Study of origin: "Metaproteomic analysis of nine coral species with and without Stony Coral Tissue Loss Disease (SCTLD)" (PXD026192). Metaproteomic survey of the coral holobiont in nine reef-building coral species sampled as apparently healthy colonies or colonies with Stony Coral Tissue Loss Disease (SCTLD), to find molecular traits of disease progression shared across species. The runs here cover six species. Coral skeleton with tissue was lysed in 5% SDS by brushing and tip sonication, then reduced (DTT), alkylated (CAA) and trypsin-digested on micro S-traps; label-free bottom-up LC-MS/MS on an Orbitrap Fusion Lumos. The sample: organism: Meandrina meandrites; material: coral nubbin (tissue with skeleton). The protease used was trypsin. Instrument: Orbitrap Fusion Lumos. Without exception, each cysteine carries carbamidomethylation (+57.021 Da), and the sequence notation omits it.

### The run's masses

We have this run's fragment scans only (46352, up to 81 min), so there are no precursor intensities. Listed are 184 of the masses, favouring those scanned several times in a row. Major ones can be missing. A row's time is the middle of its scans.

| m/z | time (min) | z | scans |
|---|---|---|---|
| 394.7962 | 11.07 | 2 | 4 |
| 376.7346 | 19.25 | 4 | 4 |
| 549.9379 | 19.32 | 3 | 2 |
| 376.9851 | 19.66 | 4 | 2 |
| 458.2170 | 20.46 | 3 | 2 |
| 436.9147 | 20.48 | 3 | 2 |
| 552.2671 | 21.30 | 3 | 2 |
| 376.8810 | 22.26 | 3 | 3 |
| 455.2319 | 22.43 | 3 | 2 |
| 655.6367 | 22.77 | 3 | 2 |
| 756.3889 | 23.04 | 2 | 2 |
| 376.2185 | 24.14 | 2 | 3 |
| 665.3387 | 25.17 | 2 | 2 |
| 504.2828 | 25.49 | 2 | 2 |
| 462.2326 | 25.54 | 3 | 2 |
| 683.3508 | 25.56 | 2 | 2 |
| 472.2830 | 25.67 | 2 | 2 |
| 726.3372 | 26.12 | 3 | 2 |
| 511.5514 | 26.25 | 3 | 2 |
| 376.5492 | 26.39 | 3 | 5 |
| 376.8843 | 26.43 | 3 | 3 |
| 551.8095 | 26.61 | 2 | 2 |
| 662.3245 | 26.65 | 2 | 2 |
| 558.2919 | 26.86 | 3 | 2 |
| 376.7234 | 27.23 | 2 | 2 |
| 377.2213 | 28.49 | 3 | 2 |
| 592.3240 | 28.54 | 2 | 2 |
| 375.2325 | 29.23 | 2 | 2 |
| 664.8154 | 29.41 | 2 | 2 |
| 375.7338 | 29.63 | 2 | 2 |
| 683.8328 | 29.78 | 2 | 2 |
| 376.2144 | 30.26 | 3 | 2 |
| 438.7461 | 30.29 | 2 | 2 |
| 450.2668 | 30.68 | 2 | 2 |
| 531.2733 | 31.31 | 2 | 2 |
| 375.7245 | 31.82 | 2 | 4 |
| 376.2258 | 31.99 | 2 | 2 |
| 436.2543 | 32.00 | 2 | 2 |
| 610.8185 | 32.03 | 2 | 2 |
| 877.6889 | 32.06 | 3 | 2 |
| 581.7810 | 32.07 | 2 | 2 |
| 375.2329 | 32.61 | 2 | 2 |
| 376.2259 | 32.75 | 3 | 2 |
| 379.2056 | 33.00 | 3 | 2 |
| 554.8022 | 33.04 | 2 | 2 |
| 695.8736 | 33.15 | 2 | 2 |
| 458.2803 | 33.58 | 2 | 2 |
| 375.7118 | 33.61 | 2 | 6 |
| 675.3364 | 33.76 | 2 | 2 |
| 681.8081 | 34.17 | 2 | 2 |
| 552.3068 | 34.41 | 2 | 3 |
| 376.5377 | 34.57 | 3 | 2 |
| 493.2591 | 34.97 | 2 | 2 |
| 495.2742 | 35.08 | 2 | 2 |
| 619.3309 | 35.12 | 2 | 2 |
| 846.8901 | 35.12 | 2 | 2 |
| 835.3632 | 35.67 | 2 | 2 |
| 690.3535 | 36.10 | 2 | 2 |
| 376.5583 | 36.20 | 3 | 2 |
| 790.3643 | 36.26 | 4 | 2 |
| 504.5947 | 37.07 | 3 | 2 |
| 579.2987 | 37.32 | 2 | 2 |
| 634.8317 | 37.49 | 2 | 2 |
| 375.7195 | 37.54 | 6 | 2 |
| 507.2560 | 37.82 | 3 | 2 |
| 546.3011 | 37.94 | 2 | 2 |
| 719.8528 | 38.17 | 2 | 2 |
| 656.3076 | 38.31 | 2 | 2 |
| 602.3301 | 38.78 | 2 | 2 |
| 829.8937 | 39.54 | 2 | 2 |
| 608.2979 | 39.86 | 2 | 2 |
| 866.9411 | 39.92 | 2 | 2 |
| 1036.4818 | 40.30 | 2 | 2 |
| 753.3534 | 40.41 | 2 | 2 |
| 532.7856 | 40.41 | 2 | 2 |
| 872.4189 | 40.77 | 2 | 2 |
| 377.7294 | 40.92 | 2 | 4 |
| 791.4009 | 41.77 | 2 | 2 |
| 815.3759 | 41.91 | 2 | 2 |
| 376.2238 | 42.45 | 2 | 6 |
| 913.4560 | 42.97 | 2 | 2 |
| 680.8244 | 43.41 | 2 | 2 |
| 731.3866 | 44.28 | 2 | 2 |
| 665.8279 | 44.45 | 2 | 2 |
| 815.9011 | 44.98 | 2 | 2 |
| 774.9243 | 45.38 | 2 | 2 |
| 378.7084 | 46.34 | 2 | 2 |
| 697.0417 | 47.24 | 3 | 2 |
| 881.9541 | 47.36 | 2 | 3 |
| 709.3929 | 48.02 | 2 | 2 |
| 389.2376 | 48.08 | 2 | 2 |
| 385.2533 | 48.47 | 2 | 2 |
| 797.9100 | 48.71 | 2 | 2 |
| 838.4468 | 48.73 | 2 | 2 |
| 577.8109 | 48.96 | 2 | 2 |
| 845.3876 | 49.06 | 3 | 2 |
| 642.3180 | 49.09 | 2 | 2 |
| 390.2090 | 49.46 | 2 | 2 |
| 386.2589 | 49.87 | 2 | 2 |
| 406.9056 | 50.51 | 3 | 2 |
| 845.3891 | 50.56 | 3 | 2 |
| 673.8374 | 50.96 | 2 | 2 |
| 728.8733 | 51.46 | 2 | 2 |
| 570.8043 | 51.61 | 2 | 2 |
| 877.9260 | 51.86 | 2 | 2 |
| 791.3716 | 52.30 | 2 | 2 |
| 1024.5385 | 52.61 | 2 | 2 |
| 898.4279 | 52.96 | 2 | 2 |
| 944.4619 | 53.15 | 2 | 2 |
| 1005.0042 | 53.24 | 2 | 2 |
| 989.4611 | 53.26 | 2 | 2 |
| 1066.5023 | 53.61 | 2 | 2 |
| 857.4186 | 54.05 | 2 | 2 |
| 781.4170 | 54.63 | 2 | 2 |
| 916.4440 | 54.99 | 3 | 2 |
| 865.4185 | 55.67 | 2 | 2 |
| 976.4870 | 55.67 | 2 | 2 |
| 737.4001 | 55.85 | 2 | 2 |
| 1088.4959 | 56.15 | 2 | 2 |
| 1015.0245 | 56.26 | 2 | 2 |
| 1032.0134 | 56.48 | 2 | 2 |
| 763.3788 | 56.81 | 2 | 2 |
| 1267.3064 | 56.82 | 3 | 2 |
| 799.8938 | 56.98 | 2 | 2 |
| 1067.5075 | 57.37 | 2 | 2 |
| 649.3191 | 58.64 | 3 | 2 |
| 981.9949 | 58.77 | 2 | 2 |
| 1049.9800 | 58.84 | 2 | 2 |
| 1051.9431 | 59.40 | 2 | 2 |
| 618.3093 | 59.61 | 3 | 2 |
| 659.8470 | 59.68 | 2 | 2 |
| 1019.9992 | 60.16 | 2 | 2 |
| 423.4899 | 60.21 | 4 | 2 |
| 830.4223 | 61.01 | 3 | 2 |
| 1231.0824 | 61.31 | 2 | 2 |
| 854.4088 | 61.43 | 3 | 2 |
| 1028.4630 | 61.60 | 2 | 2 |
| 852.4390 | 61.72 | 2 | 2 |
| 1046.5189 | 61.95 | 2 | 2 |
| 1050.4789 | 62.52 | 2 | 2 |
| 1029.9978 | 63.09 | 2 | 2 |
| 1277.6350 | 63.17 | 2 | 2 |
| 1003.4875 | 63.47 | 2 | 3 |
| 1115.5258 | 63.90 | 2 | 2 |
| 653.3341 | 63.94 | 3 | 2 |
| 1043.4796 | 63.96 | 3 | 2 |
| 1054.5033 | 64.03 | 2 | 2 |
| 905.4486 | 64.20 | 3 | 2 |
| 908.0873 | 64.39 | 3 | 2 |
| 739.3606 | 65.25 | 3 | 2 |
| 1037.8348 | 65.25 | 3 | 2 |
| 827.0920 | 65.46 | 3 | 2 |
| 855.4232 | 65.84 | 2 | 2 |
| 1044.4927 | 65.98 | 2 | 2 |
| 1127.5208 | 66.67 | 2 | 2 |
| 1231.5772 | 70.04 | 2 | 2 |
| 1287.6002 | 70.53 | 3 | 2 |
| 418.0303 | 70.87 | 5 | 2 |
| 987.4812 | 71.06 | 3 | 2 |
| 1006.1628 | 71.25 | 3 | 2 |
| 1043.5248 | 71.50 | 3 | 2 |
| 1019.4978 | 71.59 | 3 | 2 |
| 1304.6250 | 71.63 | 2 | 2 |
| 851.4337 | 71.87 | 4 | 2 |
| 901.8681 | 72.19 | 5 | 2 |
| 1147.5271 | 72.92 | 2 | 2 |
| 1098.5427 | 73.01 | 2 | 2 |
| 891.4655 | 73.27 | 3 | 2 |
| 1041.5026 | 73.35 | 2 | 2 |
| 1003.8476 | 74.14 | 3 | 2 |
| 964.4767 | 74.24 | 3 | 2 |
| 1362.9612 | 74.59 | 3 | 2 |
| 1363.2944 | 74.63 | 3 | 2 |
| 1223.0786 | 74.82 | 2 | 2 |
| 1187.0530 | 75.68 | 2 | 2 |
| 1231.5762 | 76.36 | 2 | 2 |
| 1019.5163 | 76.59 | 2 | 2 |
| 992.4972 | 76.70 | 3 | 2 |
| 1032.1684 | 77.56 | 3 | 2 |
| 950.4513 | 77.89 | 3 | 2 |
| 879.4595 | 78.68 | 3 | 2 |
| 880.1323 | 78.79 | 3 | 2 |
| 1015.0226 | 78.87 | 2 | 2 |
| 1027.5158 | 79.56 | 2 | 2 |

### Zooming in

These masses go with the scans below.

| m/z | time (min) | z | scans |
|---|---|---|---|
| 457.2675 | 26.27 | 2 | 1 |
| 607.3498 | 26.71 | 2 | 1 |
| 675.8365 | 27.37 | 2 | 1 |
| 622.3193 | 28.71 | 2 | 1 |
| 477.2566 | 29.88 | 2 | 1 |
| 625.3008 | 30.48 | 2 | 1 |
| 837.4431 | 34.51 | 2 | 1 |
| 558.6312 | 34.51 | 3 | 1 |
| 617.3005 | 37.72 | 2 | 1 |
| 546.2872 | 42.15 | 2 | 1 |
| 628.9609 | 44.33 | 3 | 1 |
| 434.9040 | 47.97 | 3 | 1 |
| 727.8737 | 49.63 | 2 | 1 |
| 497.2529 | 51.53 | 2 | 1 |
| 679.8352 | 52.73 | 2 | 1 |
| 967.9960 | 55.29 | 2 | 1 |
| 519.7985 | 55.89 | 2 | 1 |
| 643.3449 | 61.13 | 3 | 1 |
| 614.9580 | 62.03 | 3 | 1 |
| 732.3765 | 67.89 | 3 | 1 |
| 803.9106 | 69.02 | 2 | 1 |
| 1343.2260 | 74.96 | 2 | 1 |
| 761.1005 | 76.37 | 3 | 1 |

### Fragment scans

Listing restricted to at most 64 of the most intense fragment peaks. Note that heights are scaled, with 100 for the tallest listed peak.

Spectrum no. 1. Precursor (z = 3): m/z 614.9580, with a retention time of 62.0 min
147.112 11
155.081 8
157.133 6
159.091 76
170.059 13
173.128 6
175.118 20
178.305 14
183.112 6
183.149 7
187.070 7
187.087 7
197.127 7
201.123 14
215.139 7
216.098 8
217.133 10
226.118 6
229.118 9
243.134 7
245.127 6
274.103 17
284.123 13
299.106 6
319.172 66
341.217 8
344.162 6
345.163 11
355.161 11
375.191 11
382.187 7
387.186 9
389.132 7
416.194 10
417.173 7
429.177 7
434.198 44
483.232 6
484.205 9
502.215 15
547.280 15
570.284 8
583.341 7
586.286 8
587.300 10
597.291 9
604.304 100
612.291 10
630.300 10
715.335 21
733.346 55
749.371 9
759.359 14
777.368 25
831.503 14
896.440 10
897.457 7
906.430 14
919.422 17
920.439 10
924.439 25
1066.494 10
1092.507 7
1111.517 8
Peptide: FPFHTFFWEGIDGSR - very high
Peak assignments:
  159.091 imm W
  175.118 y1
  187.070 internal EG
  201.123 internal ID-CO
  217.133 a2
  229.118 internal ID
  245.127 b2
  319.172 y3
  382.187 internal PFH
  417.173 y4-NH3
  434.198 y4
  483.232 internal PFHT
  547.280 y5
  586.286 y6-H2O
  604.304 y6
  612.291 b5-H2O
  630.300 b5
  715.335 y7-H2O
  733.346 y7
  749.371 a6
  759.359 b6-H2O
  777.368 b6
  896.440 a7
  906.430 b7-H2O
  919.422 y8
  924.439 b7
  1066.494 y9
  1092.507 b8-H2O

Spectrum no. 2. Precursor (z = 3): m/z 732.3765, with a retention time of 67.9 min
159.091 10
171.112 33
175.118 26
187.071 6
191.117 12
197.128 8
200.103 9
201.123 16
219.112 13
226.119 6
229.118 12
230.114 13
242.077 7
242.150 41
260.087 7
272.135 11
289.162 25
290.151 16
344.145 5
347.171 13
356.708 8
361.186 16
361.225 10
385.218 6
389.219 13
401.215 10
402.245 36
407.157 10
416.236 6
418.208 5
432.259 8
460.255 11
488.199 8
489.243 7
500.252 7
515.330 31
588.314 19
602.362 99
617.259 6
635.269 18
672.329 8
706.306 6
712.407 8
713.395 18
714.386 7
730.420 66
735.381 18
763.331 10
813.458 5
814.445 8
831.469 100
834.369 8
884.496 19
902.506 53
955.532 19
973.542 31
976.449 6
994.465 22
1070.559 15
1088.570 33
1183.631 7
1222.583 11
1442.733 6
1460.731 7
Peptide: VAAFAQFGSDLDAATQSLLNR - very high
Peak assignments:
  171.112 b2
  175.118 y1
  187.071 internal DA
  191.117 internal AF-CO
  200.103 internal AQ
  201.123 internal SL
  219.112 internal AF
  229.118 internal DL
  230.114 internal TQ
  242.077 internal GSD-H2O
  242.150 b3
  260.087 internal GSD
  272.135 y2-NH3
  289.162 y2
  290.151 internal AAF
  344.145 internal DLD
  347.171 internal FAQ
  356.708 y6-H2O++
  361.186 internal AAFA
  361.225 a4
  385.218 y3-NH3
  389.219 b4
  402.245 y3
  407.157 internal FGSD
  416.236 y7++
  418.208 internal AFAQ
  432.259 a5
  460.255 b5
  515.330 y4
  588.314 b6
  602.362 y5
  712.407 y6-H2O
  713.395 y6-NH3
  730.420 y6
  735.381 b7
  813.458 y7-H2O
  814.445 y7-NH3
  831.469 y7
  884.496 y8-H2O
  902.506 y8
  955.532 y9-H2O
  973.542 y9
  976.449 b10-H2O
  994.465 b10
  1070.559 y10-H2O
  1088.570 y10
  1222.583 b12
  1442.733 y14-H2O
  1460.731 y14

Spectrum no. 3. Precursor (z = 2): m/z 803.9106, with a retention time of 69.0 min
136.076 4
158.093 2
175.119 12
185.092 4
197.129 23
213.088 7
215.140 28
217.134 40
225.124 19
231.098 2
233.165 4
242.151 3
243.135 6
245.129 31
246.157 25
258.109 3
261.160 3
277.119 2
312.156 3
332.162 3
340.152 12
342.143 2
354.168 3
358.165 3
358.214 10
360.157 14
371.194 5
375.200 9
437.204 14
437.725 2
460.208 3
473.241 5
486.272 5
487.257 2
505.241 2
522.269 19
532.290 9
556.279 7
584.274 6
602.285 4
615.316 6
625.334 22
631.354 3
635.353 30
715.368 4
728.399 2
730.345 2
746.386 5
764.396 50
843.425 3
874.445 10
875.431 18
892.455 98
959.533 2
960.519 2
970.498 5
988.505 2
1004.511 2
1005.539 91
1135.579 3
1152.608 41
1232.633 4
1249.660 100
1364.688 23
Peptide: ELDPFLQELFEAR - very high
Peak assignments:
  158.093 y1-NH3
  175.119 y1
  185.092 internal DP-CO
  213.088 internal DP
  215.140 a2
  217.134 internal PF-CO
  225.124 b2-H2O
  233.165 internal FL-CO
  242.151 internal LQ
  243.135 b2
  245.129 internal PF
  246.157 y2
  258.109 internal QE
  261.160 internal FL
  277.119 internal FE
  340.152 b3-H2O
  358.165 b3
  358.214 internal PFL
  360.157 internal DPF
  371.194 internal LQE
  375.200 y3
  437.204 b4-H2O
  437.725 y7-H2O++
  473.241 internal LDPF
  486.272 internal PFLQ
  505.241 y4-NH3
  522.269 y4
  584.274 b5-H2O
  602.285 b5
  615.316 internal PFLQE
  625.334 y10++
  635.353 y5
  715.368 b6
  728.399 internal PFLQEL
  746.386 y6-H2O
  764.396 y6
  843.425 b7
  874.445 y7-H2O
  875.431 y7-NH3
  892.455 y7
  988.505 y8-NH3
  1005.539 y8
  1135.579 y9-NH3
  1152.608 y9
  1232.633 b10
  1249.660 y10
  1364.688 y11

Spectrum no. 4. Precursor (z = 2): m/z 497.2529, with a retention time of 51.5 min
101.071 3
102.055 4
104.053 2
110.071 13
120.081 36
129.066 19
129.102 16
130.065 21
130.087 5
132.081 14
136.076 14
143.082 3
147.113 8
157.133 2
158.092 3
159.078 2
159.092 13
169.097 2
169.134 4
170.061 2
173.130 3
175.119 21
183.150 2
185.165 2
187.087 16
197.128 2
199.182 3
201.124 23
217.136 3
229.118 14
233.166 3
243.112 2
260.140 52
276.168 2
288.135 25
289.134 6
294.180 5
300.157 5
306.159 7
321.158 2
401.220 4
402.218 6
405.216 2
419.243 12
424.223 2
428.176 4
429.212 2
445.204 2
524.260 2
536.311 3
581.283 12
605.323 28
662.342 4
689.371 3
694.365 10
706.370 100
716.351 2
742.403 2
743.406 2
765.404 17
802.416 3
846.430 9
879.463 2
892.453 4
Peptide: TWTWLMR - very high
Peak assignments:
  104.053 imm M
  158.092 y1-NH3
  159.092 imm W
  175.119 y1
  260.140 a2
  288.135 b2
  289.134 y2-NH3
  306.159 y2
  401.220 internal TWL
  402.218 y3-NH3
  419.243 y3
  605.323 y4
  706.370 y5
  892.453 y6

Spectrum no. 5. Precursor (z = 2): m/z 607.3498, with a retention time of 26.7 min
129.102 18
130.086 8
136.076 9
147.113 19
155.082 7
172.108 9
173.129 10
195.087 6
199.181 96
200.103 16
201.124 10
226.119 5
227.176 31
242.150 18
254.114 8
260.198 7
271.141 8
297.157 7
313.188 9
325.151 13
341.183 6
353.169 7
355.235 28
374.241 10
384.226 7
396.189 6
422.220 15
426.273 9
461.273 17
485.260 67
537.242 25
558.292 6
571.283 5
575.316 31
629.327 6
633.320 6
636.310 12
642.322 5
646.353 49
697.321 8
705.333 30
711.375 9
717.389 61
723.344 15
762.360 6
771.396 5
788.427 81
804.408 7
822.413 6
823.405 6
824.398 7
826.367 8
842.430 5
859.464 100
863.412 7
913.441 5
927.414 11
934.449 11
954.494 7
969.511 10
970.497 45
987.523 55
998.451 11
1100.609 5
Peptide: LIQAAAANSNLK - very high
Peak assignments:
  129.102 y1-H2O
  130.086 y1-NH3
  147.113 y1
  172.108 internal QA-CO
  199.181 a2
  200.103 internal QA
  227.176 b2
  242.150 internal IQ
  260.198 y2
  271.141 internal QAA
  313.188 internal IQA
  355.235 b3
  374.241 y3
  384.226 internal IQAA
  426.273 b4
  461.273 y4
  485.260 y10-H2O++
  558.292 y5-NH3
  575.316 y5
  629.327 y6-NH3
  646.353 y6
  717.389 y7
  771.396 y8-NH3
  788.427 y8
  842.430 y9-NH3
  859.464 y9
  954.494 b10
  969.511 y10-H2O
  970.497 y10-NH3
  987.523 y10
  1100.609 y11

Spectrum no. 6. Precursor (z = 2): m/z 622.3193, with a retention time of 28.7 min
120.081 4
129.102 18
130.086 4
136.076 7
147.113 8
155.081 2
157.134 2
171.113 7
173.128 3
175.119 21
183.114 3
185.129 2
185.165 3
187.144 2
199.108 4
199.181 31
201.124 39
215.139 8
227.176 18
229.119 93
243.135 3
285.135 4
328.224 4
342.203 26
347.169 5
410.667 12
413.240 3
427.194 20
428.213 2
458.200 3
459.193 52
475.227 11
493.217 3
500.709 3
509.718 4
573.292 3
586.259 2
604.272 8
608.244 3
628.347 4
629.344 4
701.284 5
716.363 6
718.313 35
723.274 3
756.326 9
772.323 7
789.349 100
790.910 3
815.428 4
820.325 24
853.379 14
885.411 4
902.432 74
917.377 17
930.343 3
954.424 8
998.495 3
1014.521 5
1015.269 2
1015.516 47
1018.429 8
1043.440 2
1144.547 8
Peptide: VEIIANEQGN(+0.98)R - very high
Peak assignments:
  157.134 internal IA-CO
  175.119 y1
  185.129 internal IA
  199.181 internal II-CO
  201.124 a2
  215.139 internal EI-CO
  227.176 internal II
  229.119 b2
  243.135 internal EI
  342.203 b3
  347.169 y3
  428.213 internal IANE
  458.200 y4-NH3
  475.227 y4
  586.259 y5-H2O
  604.272 y5
  701.284 y6-NH3
  718.313 y6
  772.323 y7-NH3
  789.349 y7
  885.411 y8-NH3
  902.432 y8
  998.495 y9-NH3
  1015.516 y9

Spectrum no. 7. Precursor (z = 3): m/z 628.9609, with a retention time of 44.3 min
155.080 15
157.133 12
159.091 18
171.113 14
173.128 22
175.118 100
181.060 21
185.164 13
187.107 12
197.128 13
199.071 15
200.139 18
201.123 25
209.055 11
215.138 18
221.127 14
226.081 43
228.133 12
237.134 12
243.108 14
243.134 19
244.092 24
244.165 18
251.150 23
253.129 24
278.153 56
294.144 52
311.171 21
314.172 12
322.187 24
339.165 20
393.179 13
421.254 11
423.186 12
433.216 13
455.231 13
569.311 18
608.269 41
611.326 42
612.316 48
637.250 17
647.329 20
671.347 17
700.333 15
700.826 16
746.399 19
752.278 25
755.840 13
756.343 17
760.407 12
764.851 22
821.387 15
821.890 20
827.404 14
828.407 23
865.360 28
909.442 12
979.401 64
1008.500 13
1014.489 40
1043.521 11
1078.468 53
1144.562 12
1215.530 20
Peptide: ENLEALHVNLDEDDMK - very high
Peak assignments:
  226.081 b2-H2O
  244.092 b2
  278.153 y2
  314.172 internal LEA
  322.187 internal ALH
  339.165 b3-H2O
  393.179 y3
  421.254 internal ALHV
  608.269 y10++
  637.250 y5
  700.333 y12++
  752.278 y6
  755.840 y13-H2O++
  756.343 y13-NH3++
  764.851 y13++
  821.387 y14++
  821.890 y14++ isotope
  865.360 y7
  979.401 y8
  1078.468 y9
  1215.530 y10

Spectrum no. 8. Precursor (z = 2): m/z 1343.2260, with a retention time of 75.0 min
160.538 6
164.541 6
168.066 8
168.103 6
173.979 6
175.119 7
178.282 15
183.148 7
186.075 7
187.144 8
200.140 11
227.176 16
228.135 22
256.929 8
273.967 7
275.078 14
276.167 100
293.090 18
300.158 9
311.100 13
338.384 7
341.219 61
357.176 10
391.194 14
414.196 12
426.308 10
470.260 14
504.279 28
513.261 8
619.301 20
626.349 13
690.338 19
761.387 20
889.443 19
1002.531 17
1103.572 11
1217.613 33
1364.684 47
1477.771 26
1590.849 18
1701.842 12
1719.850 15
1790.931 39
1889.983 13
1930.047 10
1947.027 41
Peptide: LINIEGVGVAELLFNTIQAADIDTR - very high
Peak assignments:
  175.119 y1
  200.140 internal IN-CO
  227.176 b2
  228.135 internal IN
  276.167 y2
  300.158 internal IEG
  341.219 b3
  357.176 internal NIE
  391.194 y3
  414.196 internal NIEG
  470.260 internal INIE
  504.279 y4
  619.301 y5
  690.338 y6
  761.387 y7
  889.443 y8
  1002.531 y9
  1103.572 y10
  1217.613 y11
  1364.684 y12
  1477.771 y13
  1590.849 y14
  1790.931 y16
  1889.983 y17
  1947.027 y18

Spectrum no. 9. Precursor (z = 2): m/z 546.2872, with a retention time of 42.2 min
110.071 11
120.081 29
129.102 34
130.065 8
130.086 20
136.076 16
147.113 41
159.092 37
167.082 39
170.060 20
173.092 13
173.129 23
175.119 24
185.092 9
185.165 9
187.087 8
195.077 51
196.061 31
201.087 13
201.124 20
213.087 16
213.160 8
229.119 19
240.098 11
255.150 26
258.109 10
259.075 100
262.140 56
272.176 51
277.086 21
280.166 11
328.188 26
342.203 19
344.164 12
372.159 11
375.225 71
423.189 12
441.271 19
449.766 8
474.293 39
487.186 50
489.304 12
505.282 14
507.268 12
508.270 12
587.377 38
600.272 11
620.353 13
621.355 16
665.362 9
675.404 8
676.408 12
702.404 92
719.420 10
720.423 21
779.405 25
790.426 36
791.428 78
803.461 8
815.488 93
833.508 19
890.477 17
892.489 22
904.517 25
Peptide: EM(+15.99)IDLVLDK - very high
Peak assignments:
  129.102 y1-H2O
  130.086 y1-NH3
  147.113 y1
  213.087 b2-CH4SO
  259.075 b2-H2O
  262.140 y2
  277.086 b2
  328.188 internal DLV
  342.203 internal IDL
  372.159 b3-H2O
  375.225 y3
  441.271 internal IDLV
  474.293 y4
  487.186 b4-H2O
  587.377 y5
  600.272 b5-H2O
  702.404 y6
  815.488 y7

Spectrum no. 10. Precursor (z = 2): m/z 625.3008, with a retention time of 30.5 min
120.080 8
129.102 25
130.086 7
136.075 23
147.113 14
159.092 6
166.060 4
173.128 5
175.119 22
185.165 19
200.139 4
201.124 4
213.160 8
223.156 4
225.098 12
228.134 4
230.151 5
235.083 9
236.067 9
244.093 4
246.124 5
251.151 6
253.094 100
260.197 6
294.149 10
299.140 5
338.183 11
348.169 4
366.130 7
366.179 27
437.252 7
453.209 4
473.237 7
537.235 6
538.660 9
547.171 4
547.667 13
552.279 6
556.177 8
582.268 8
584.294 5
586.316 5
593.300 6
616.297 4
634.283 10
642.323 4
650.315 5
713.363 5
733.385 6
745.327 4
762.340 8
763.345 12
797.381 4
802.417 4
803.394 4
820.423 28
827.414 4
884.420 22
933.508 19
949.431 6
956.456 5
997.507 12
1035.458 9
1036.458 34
Peptide: DHISFINEM(+15.99)K - very high
Peak assignments:
  120.080 imm F
  129.102 y1-H2O
  130.086 y1-NH3
  147.113 y1
  173.128 internal IS-CO
  200.139 internal IN-CO
  201.124 internal IS
  223.156 internal HI-CO
  225.098 a2
  228.134 internal IN
  230.151 y2-CH4SO
  235.083 b2-H2O
  244.093 internal NE
  251.151 internal HI
  253.094 b2
  294.149 y2
  338.183 a3
  348.169 b3-H2O
  366.179 b3
  453.209 b4
  473.237 y4-CH4SO
  537.235 y4
  582.268 b5-H2O
  593.300 precursor-CH4SO++
  616.297 precursor-H2O++
  650.315 y5
  713.363 b6
  733.385 y6-CH4SO
  797.381 y6
  820.423 y7-CH4SO
  827.414 b7
  884.420 y7
  933.508 y8-CH4SO
  956.456 b8
  997.507 y8

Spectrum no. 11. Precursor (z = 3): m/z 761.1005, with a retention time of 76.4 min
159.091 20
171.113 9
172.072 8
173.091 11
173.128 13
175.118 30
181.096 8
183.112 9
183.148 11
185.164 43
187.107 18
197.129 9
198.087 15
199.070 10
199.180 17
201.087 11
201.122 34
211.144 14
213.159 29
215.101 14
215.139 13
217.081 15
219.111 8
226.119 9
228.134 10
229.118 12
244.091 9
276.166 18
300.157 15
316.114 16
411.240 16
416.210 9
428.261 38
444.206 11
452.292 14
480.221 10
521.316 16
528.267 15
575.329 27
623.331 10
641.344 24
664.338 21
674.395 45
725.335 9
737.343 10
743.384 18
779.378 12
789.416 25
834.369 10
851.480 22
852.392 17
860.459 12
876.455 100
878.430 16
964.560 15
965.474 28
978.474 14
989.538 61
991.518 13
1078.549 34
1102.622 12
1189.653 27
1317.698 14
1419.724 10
Peptide: LVAEDIPLLQSLLSDVFPGVR - very high
Peak assignments:
  171.113 internal VA
  173.091 internal AE-CO
  173.128 internal SL-CO
  175.118 y1
  183.112 internal SL-H2O
  183.148 internal IP-CO
  185.164 a2
  187.107 internal DV-CO
  201.087 internal AE
  201.122 internal SL
  211.144 internal IP
  213.159 b2
  215.101 internal DV
  229.118 internal DI
  300.157 internal VAE
  316.114 internal AED
  411.240 y4-NH3
  428.261 y4
  528.267 b5
  575.329 y5
  623.331 b6-H2O
  641.344 b6
  674.395 y6
  789.416 y7
  851.480 b8
  876.455 y8
  964.560 b9
  989.538 y9
  1102.622 y10
  1189.653 y11
  1317.698 y12

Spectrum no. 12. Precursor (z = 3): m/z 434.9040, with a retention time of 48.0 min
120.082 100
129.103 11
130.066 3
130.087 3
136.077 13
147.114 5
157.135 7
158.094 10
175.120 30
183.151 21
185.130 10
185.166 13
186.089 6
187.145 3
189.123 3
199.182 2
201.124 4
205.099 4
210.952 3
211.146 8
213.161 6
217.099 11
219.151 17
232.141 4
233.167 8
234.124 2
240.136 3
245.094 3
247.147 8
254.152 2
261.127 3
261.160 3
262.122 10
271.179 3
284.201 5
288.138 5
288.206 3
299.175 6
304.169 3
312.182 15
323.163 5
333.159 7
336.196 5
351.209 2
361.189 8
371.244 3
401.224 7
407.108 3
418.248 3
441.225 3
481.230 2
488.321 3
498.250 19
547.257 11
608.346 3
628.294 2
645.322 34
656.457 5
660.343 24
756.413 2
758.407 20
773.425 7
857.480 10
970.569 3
Peptide: FNALVIFGEHR - very high
Peak assignments:
  120.082 imm F
  157.135 internal AL-CO
  158.094 y1-NH3
  175.120 y1
  185.130 internal AL
  185.166 internal LV-CO
  186.089 internal NA
  205.099 internal FG
  213.161 internal LV
  234.124 a2
  245.094 b2-NH3
  262.122 b2
  284.201 internal ALV
  299.175 internal NAL
  312.182 y2
  323.163 y5++
  333.159 b3
  441.225 y3
  481.230 y4-NH3
  498.250 y4
  628.294 y5-NH3
  645.322 y5
  758.407 y6
  857.480 y7
  970.569 y8

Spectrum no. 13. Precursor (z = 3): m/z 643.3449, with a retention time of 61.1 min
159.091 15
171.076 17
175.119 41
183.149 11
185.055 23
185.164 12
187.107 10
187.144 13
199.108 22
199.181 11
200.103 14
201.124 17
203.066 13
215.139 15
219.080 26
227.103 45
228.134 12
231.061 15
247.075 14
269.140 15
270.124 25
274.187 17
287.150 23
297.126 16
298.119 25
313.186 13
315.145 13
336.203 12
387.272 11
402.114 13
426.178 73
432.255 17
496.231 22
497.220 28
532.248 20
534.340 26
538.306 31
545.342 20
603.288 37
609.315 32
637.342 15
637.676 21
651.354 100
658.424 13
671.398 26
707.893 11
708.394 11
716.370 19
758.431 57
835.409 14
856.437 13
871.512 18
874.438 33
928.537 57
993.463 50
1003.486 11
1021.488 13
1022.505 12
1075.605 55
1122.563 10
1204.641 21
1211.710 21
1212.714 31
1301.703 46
Peptide: not identified

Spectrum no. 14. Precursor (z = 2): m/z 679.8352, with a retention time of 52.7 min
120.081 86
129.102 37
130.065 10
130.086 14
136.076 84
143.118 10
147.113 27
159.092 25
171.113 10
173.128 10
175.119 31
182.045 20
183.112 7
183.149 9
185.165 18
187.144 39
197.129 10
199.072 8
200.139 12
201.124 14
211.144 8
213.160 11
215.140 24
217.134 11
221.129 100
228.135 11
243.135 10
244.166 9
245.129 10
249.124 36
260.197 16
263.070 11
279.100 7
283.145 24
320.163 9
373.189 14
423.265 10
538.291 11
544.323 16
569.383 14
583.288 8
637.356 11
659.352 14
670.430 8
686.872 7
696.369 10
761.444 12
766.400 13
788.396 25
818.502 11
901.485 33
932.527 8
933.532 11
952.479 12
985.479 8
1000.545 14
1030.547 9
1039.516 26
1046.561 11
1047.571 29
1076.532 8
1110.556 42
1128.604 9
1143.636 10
Peptide: TFASWEVDYLK - very high
Peak assignments:
  120.081 imm F
  129.102 y1-H2O
  130.086 y1-NH3
  136.076 imm Y
  147.113 y1
  159.092 imm W
  221.129 a2
  249.124 b2
  260.197 y2
  279.100 internal DY
  320.163 b3
  423.265 y3
  538.291 y4
  637.356 y5
  766.400 y6
  952.479 y7
  1039.516 y8
  1110.556 y9

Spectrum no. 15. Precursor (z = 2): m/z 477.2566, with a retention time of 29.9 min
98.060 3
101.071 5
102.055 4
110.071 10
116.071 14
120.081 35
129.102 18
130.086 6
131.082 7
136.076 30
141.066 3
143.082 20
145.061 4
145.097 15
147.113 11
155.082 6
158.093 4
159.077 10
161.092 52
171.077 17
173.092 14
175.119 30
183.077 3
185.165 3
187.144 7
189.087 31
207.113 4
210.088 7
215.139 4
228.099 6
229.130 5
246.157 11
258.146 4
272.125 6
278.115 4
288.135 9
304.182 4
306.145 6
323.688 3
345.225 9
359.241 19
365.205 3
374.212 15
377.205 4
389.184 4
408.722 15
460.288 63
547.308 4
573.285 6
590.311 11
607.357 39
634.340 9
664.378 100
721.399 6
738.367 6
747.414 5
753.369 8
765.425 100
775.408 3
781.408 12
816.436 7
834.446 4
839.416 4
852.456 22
Peptide: TSTGFTIAR - very high
Peak assignments:
  120.081 imm F
  131.082 internal TG-CO
  141.066 internal TG-H2O
  158.093 y1-NH3
  159.077 internal TG
  161.092 a2
  171.077 b2-H2O
  175.119 y1
  187.144 internal TI-CO
  189.087 b2
  215.139 internal TI
  229.130 y2-NH3
  246.157 y2
  272.125 b3-H2O
  288.135 internal TGF-H2O
  304.182 y5++
  306.145 internal TGF
  323.688 y6-H2O++
  359.241 y3
  374.212 y7-H2O++
  460.288 y4
  607.357 y5
  664.378 y6
  747.414 y7-H2O
  765.425 y7
  834.446 y8-H2O
  852.456 y8

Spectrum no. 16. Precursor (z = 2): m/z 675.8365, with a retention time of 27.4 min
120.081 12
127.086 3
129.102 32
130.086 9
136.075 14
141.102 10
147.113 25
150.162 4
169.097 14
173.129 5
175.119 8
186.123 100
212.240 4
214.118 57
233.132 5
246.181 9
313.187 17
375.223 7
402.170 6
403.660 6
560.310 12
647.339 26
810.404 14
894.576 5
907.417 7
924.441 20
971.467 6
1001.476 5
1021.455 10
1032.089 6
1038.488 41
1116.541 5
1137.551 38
Peptide: NVVNNYSNAEVK - very high
Peak assignments:
  129.102 y1-H2O
  130.086 y1-NH3
  136.075 imm Y
  147.113 y1
  186.123 a2
  214.118 b2
  246.181 y2
  313.187 b3
  375.223 y3
  647.339 y6
  810.404 y7
  907.417 y8-NH3
  924.441 y8
  1021.455 y9-NH3
  1038.488 y9
  1137.551 y10

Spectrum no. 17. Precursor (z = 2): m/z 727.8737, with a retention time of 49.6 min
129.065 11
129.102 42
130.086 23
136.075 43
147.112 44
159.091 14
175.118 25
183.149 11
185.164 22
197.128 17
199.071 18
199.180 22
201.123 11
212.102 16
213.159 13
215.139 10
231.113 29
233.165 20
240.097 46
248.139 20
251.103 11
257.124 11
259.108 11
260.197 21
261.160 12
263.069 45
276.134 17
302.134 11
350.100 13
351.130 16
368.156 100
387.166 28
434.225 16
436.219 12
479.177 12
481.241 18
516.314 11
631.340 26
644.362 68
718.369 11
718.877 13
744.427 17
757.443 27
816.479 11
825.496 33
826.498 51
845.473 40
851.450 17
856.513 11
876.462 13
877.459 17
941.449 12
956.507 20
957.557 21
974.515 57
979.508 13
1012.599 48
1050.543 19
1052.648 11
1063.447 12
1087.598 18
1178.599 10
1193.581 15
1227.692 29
Peptide: (-17.03)-QQQIETLDQQLK - high
Peak assignments:
  129.102 y1-H2O
  130.086 y1-NH3
  147.112 y1
  212.102 a2
  240.097 b2
  260.197 y2
  351.130 b3-NH3
  368.156 b3
  481.241 b4
  516.314 y4
  631.340 y5
  718.877 precursor-H2O++
  744.427 y6
  845.473 y7
  956.507 y8-H2O
  974.515 y8
  1087.598 y9

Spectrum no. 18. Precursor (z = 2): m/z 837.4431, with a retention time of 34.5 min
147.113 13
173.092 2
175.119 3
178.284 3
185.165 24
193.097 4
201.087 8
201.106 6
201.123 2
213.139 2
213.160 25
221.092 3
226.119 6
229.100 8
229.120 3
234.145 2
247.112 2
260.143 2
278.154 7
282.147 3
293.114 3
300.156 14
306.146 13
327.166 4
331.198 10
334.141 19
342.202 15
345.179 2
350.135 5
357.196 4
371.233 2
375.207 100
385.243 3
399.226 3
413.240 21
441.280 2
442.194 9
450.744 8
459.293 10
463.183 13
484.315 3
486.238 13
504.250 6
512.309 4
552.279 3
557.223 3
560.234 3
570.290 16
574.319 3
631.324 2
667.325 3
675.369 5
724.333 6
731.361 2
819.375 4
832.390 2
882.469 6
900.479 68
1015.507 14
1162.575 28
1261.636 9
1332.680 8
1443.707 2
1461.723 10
Peptide: LVEAVFDPQTDKPSK - very high
Peak assignments:
  147.113 y1
  173.092 internal EA-CO
  185.165 a2
  201.087 internal EA
  201.123 internal VE-CO
  213.160 b2
  226.119 internal PQ
  229.120 internal VE
  234.145 y2
  282.147 internal VEA-H2O
  300.156 internal VEA
  327.166 internal PQT
  331.198 y3
  342.202 b3
  345.179 internal TDK
  385.243 a4
  399.226 internal VEAV
  413.240 b4
  441.280 y4-H2O
  442.194 internal DPQT
  450.744 y8++
  459.293 y4
  484.315 a5
  512.309 b5
  570.290 internal PQTDK
  574.319 y5
  631.324 y11++
  675.369 y6
  731.361 y13++
  882.469 y8-H2O
  900.479 y8
  1015.507 y9
  1162.575 y10
  1261.636 y11
  1332.680 y12
  1443.707 y13-H2O
  1461.723 y13

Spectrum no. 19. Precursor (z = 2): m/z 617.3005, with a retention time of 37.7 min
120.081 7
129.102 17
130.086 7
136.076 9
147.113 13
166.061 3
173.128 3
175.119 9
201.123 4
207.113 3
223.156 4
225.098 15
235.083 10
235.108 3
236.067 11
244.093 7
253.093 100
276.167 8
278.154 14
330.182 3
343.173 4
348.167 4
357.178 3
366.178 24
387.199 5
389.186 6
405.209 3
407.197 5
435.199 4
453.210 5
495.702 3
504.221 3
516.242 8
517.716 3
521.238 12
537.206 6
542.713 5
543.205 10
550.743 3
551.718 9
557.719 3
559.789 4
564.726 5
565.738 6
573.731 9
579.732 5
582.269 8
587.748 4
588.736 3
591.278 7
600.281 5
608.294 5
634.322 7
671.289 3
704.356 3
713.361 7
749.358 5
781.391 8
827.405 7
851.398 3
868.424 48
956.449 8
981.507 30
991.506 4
Against scan 10, the neutral mass is about 16.00 Da lighter. Recurring here: that scan's b2, b3, b4, b6, b7, b8 and y1. Moved by the same mass: that scan's y2 to 278.154, y4 to 521.238, y5 to 634.322, y6 to 781.391, y7 to 868.424.
Peptide: DHISFINEMK - very high
Peak assignments:
  120.081 imm F
  129.102 y1-H2O
  130.086 y1-NH3
  147.113 y1
  173.128 internal IS-CO
  201.123 internal IS
  207.113 internal SF-CO
  225.098 a2
  235.083 b2-H2O
  235.108 internal SF
  244.093 internal NE
  253.093 b2
  278.154 y2
  348.167 b3-H2O
  357.178 internal INE
  366.178 b3
  389.186 y3-H2O
  407.197 y3
  435.199 b4-H2O
  453.210 b4
  521.238 y4
  559.789 y9++
  582.269 b5-H2O
  600.281 b5
  608.294 precursor-H2O++
  634.322 y5
  713.361 b6
  781.391 y6
  827.405 b7
  851.398 y7-NH3
  868.424 y7
  956.449 b8
  981.507 y8

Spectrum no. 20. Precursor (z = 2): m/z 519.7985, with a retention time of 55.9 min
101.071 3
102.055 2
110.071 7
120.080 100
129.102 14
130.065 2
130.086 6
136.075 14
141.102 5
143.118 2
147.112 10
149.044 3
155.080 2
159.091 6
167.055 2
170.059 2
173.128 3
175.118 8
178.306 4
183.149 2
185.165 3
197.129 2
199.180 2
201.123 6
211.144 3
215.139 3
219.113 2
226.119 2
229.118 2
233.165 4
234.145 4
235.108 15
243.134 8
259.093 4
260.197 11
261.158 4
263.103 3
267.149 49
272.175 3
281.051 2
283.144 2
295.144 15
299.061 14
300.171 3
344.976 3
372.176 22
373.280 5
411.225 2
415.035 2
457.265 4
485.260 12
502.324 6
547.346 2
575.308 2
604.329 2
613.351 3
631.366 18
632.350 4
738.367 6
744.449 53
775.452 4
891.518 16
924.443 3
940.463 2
Peptide: FFIEEIIK - low; alternatively FFIEELLK - low
Peak assignments, taking the likeliest candidate:
  102.055 imm E
  120.080 imm F
  129.102 y1-H2O
  130.086 y1-NH3
  147.112 y1
  215.139 internal IE-CO
  233.165 internal FI-CO
  243.134 internal IE
  259.093 internal EE
  260.197 y2
  261.158 internal FI
  267.149 a2
  295.144 b2
  372.176 internal IEE
  373.280 y3
  485.260 internal IEEI
  502.324 y4
  613.351 y5-H2O
  631.366 y5
  744.449 y6
  891.518 y7

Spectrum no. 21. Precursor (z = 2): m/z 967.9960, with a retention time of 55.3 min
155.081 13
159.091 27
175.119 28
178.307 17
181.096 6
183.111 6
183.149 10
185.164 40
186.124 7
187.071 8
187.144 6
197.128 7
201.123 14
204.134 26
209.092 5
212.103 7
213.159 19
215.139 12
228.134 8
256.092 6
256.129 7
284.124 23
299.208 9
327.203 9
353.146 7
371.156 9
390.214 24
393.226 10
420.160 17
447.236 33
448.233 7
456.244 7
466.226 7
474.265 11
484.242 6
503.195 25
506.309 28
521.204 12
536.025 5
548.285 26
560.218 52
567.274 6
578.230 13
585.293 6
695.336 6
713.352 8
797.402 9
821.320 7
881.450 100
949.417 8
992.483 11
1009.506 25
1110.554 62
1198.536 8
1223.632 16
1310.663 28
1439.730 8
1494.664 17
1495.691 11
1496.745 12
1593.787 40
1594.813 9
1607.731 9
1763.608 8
Peptide: VIEPGESLTQPYDIAFR - very high
Peak assignments:
  155.081 internal PG
  175.119 y1
  183.111 internal SL-H2O
  185.164 a2
  187.071 internal GE
  187.144 internal LT-CO
  197.128 internal LT-H2O
  201.123 internal SL
  213.159 b2
  215.139 internal LT
  284.124 internal EPG
  371.156 internal PGES
  393.226 y3
  484.242 internal PGESL
  506.309 y4
  797.402 y14++
  881.450 y7
  992.483 y8-NH3
  1009.506 y8
  1110.554 y9
  1223.632 y10
  1310.663 y11
  1439.730 y12
  1496.745 y13
  1593.787 y14

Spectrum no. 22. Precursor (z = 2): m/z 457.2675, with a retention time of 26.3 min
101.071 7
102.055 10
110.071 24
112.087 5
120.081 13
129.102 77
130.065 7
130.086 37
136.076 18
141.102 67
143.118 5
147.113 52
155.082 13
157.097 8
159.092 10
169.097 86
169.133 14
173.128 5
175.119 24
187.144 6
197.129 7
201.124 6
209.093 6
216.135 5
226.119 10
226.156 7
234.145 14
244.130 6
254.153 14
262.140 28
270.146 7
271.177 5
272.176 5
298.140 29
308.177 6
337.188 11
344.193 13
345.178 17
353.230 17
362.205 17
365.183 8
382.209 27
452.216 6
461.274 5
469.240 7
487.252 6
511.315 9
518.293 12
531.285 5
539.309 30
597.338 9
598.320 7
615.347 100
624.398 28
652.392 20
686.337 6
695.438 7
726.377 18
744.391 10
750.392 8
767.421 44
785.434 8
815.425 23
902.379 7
Peptide: RPVWLDK - low
Peak assignments:
  112.087 imm R-NH3
  129.102 y1-H2O
  130.086 y1-NH3
  147.113 y1
  159.092 imm W
  244.130 y2-H2O
  262.140 y2
  353.230 b3
  511.315 a4
  539.309 b4
  624.398 a5
  652.392 b5
  750.392 b6-NH3
  767.421 b6

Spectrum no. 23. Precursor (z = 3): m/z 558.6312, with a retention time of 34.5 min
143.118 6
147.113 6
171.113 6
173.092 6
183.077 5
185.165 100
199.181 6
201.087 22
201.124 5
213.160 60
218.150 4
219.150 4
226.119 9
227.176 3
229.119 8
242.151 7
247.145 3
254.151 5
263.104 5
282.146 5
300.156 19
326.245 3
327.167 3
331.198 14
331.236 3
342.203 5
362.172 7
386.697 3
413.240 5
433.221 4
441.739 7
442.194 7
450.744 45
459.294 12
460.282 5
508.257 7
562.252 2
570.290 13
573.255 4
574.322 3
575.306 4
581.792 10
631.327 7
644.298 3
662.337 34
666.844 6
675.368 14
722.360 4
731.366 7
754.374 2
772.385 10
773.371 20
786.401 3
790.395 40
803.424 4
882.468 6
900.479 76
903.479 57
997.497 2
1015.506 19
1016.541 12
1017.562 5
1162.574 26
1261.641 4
Same neutral mass as scan 18, in a different charge state and at about the same time. The peaks in common include that scan's y6, y8, y8++, y9, y10, y11, y11++ and y13++.
Peptide: LVEAVFDPQTDKPSK - very high
Peak assignments:
  143.118 internal AV-CO
  147.113 y1
  171.113 internal AV
  173.092 internal EA-CO
  183.077 internal EA-H2O
  185.165 a2
  201.087 internal EA
  201.124 internal VE-CO
  213.160 b2
  219.150 internal VF-CO
  226.119 internal PQ
  229.119 internal VE
  247.145 internal VF
  263.104 internal FD
  282.146 internal VEA-H2O
  300.156 internal VEA
  327.167 internal PQT
  331.198 y3
  342.203 b3
  362.172 internal VFD
  413.240 b4
  441.739 y8-H2O++
  442.194 internal DPQT
  450.744 y8++
  459.294 y4
  508.257 y9++
  570.290 internal PQTDK
  574.322 y5
  581.792 y10++
  631.327 y11++
  666.844 y12++
  675.368 y6
  722.360 y13-H2O++
  731.366 y13++
  772.385 y14-NH3++
  786.401 y7-NH3
  803.424 y7
  882.468 y8-H2O
  900.479 y8
  997.497 y9-H2O
  1015.506 y9
  1162.574 y10
  1261.641 y11

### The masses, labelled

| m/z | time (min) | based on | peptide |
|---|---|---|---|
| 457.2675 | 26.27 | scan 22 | RPVWLDK (uncertain) |
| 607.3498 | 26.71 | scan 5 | LIQAAAANSNLK |
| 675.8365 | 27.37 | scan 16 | NVVNNYSNAEVK |
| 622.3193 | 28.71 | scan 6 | VEIIANEQGN(+0.98)R |
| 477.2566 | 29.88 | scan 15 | TSTGFTIAR |
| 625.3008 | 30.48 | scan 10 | DHISFINEM(+15.99)K |
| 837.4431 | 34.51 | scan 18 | LVEAVFDPQTDKPSK |
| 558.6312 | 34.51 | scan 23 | LVEAVFDPQTDKPSK |
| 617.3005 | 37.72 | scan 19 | DHISFINEMK |
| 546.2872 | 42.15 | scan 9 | EM(+15.99)IDLVLDK |
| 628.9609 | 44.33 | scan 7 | ENLEALHVNLDEDDMK |
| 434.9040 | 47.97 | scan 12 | FNALVIFGEHR |
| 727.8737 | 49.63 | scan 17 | (-17.03)-QQQIETLDQQLK |
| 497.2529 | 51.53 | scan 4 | TWTWLMR |
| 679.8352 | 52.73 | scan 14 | TFASWEVDYLK |
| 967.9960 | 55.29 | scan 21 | VIEPGESLTQPYDIAFR |
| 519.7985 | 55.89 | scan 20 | FFIEEIIK (I or L uncertain) |
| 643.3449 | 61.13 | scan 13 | unassigned |
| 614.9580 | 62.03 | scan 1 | FPFHTFFWEGIDGSR |
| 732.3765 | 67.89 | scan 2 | VAAFAQFGSDLDAATQSLLNR |
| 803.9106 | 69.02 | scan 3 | ELDPFLQELFEAR |
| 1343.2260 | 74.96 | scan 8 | LINIEGVGVAELLFNTIQAADIDTR |
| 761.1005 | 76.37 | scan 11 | LVAEDIPLLQSLLSDVFPGVR |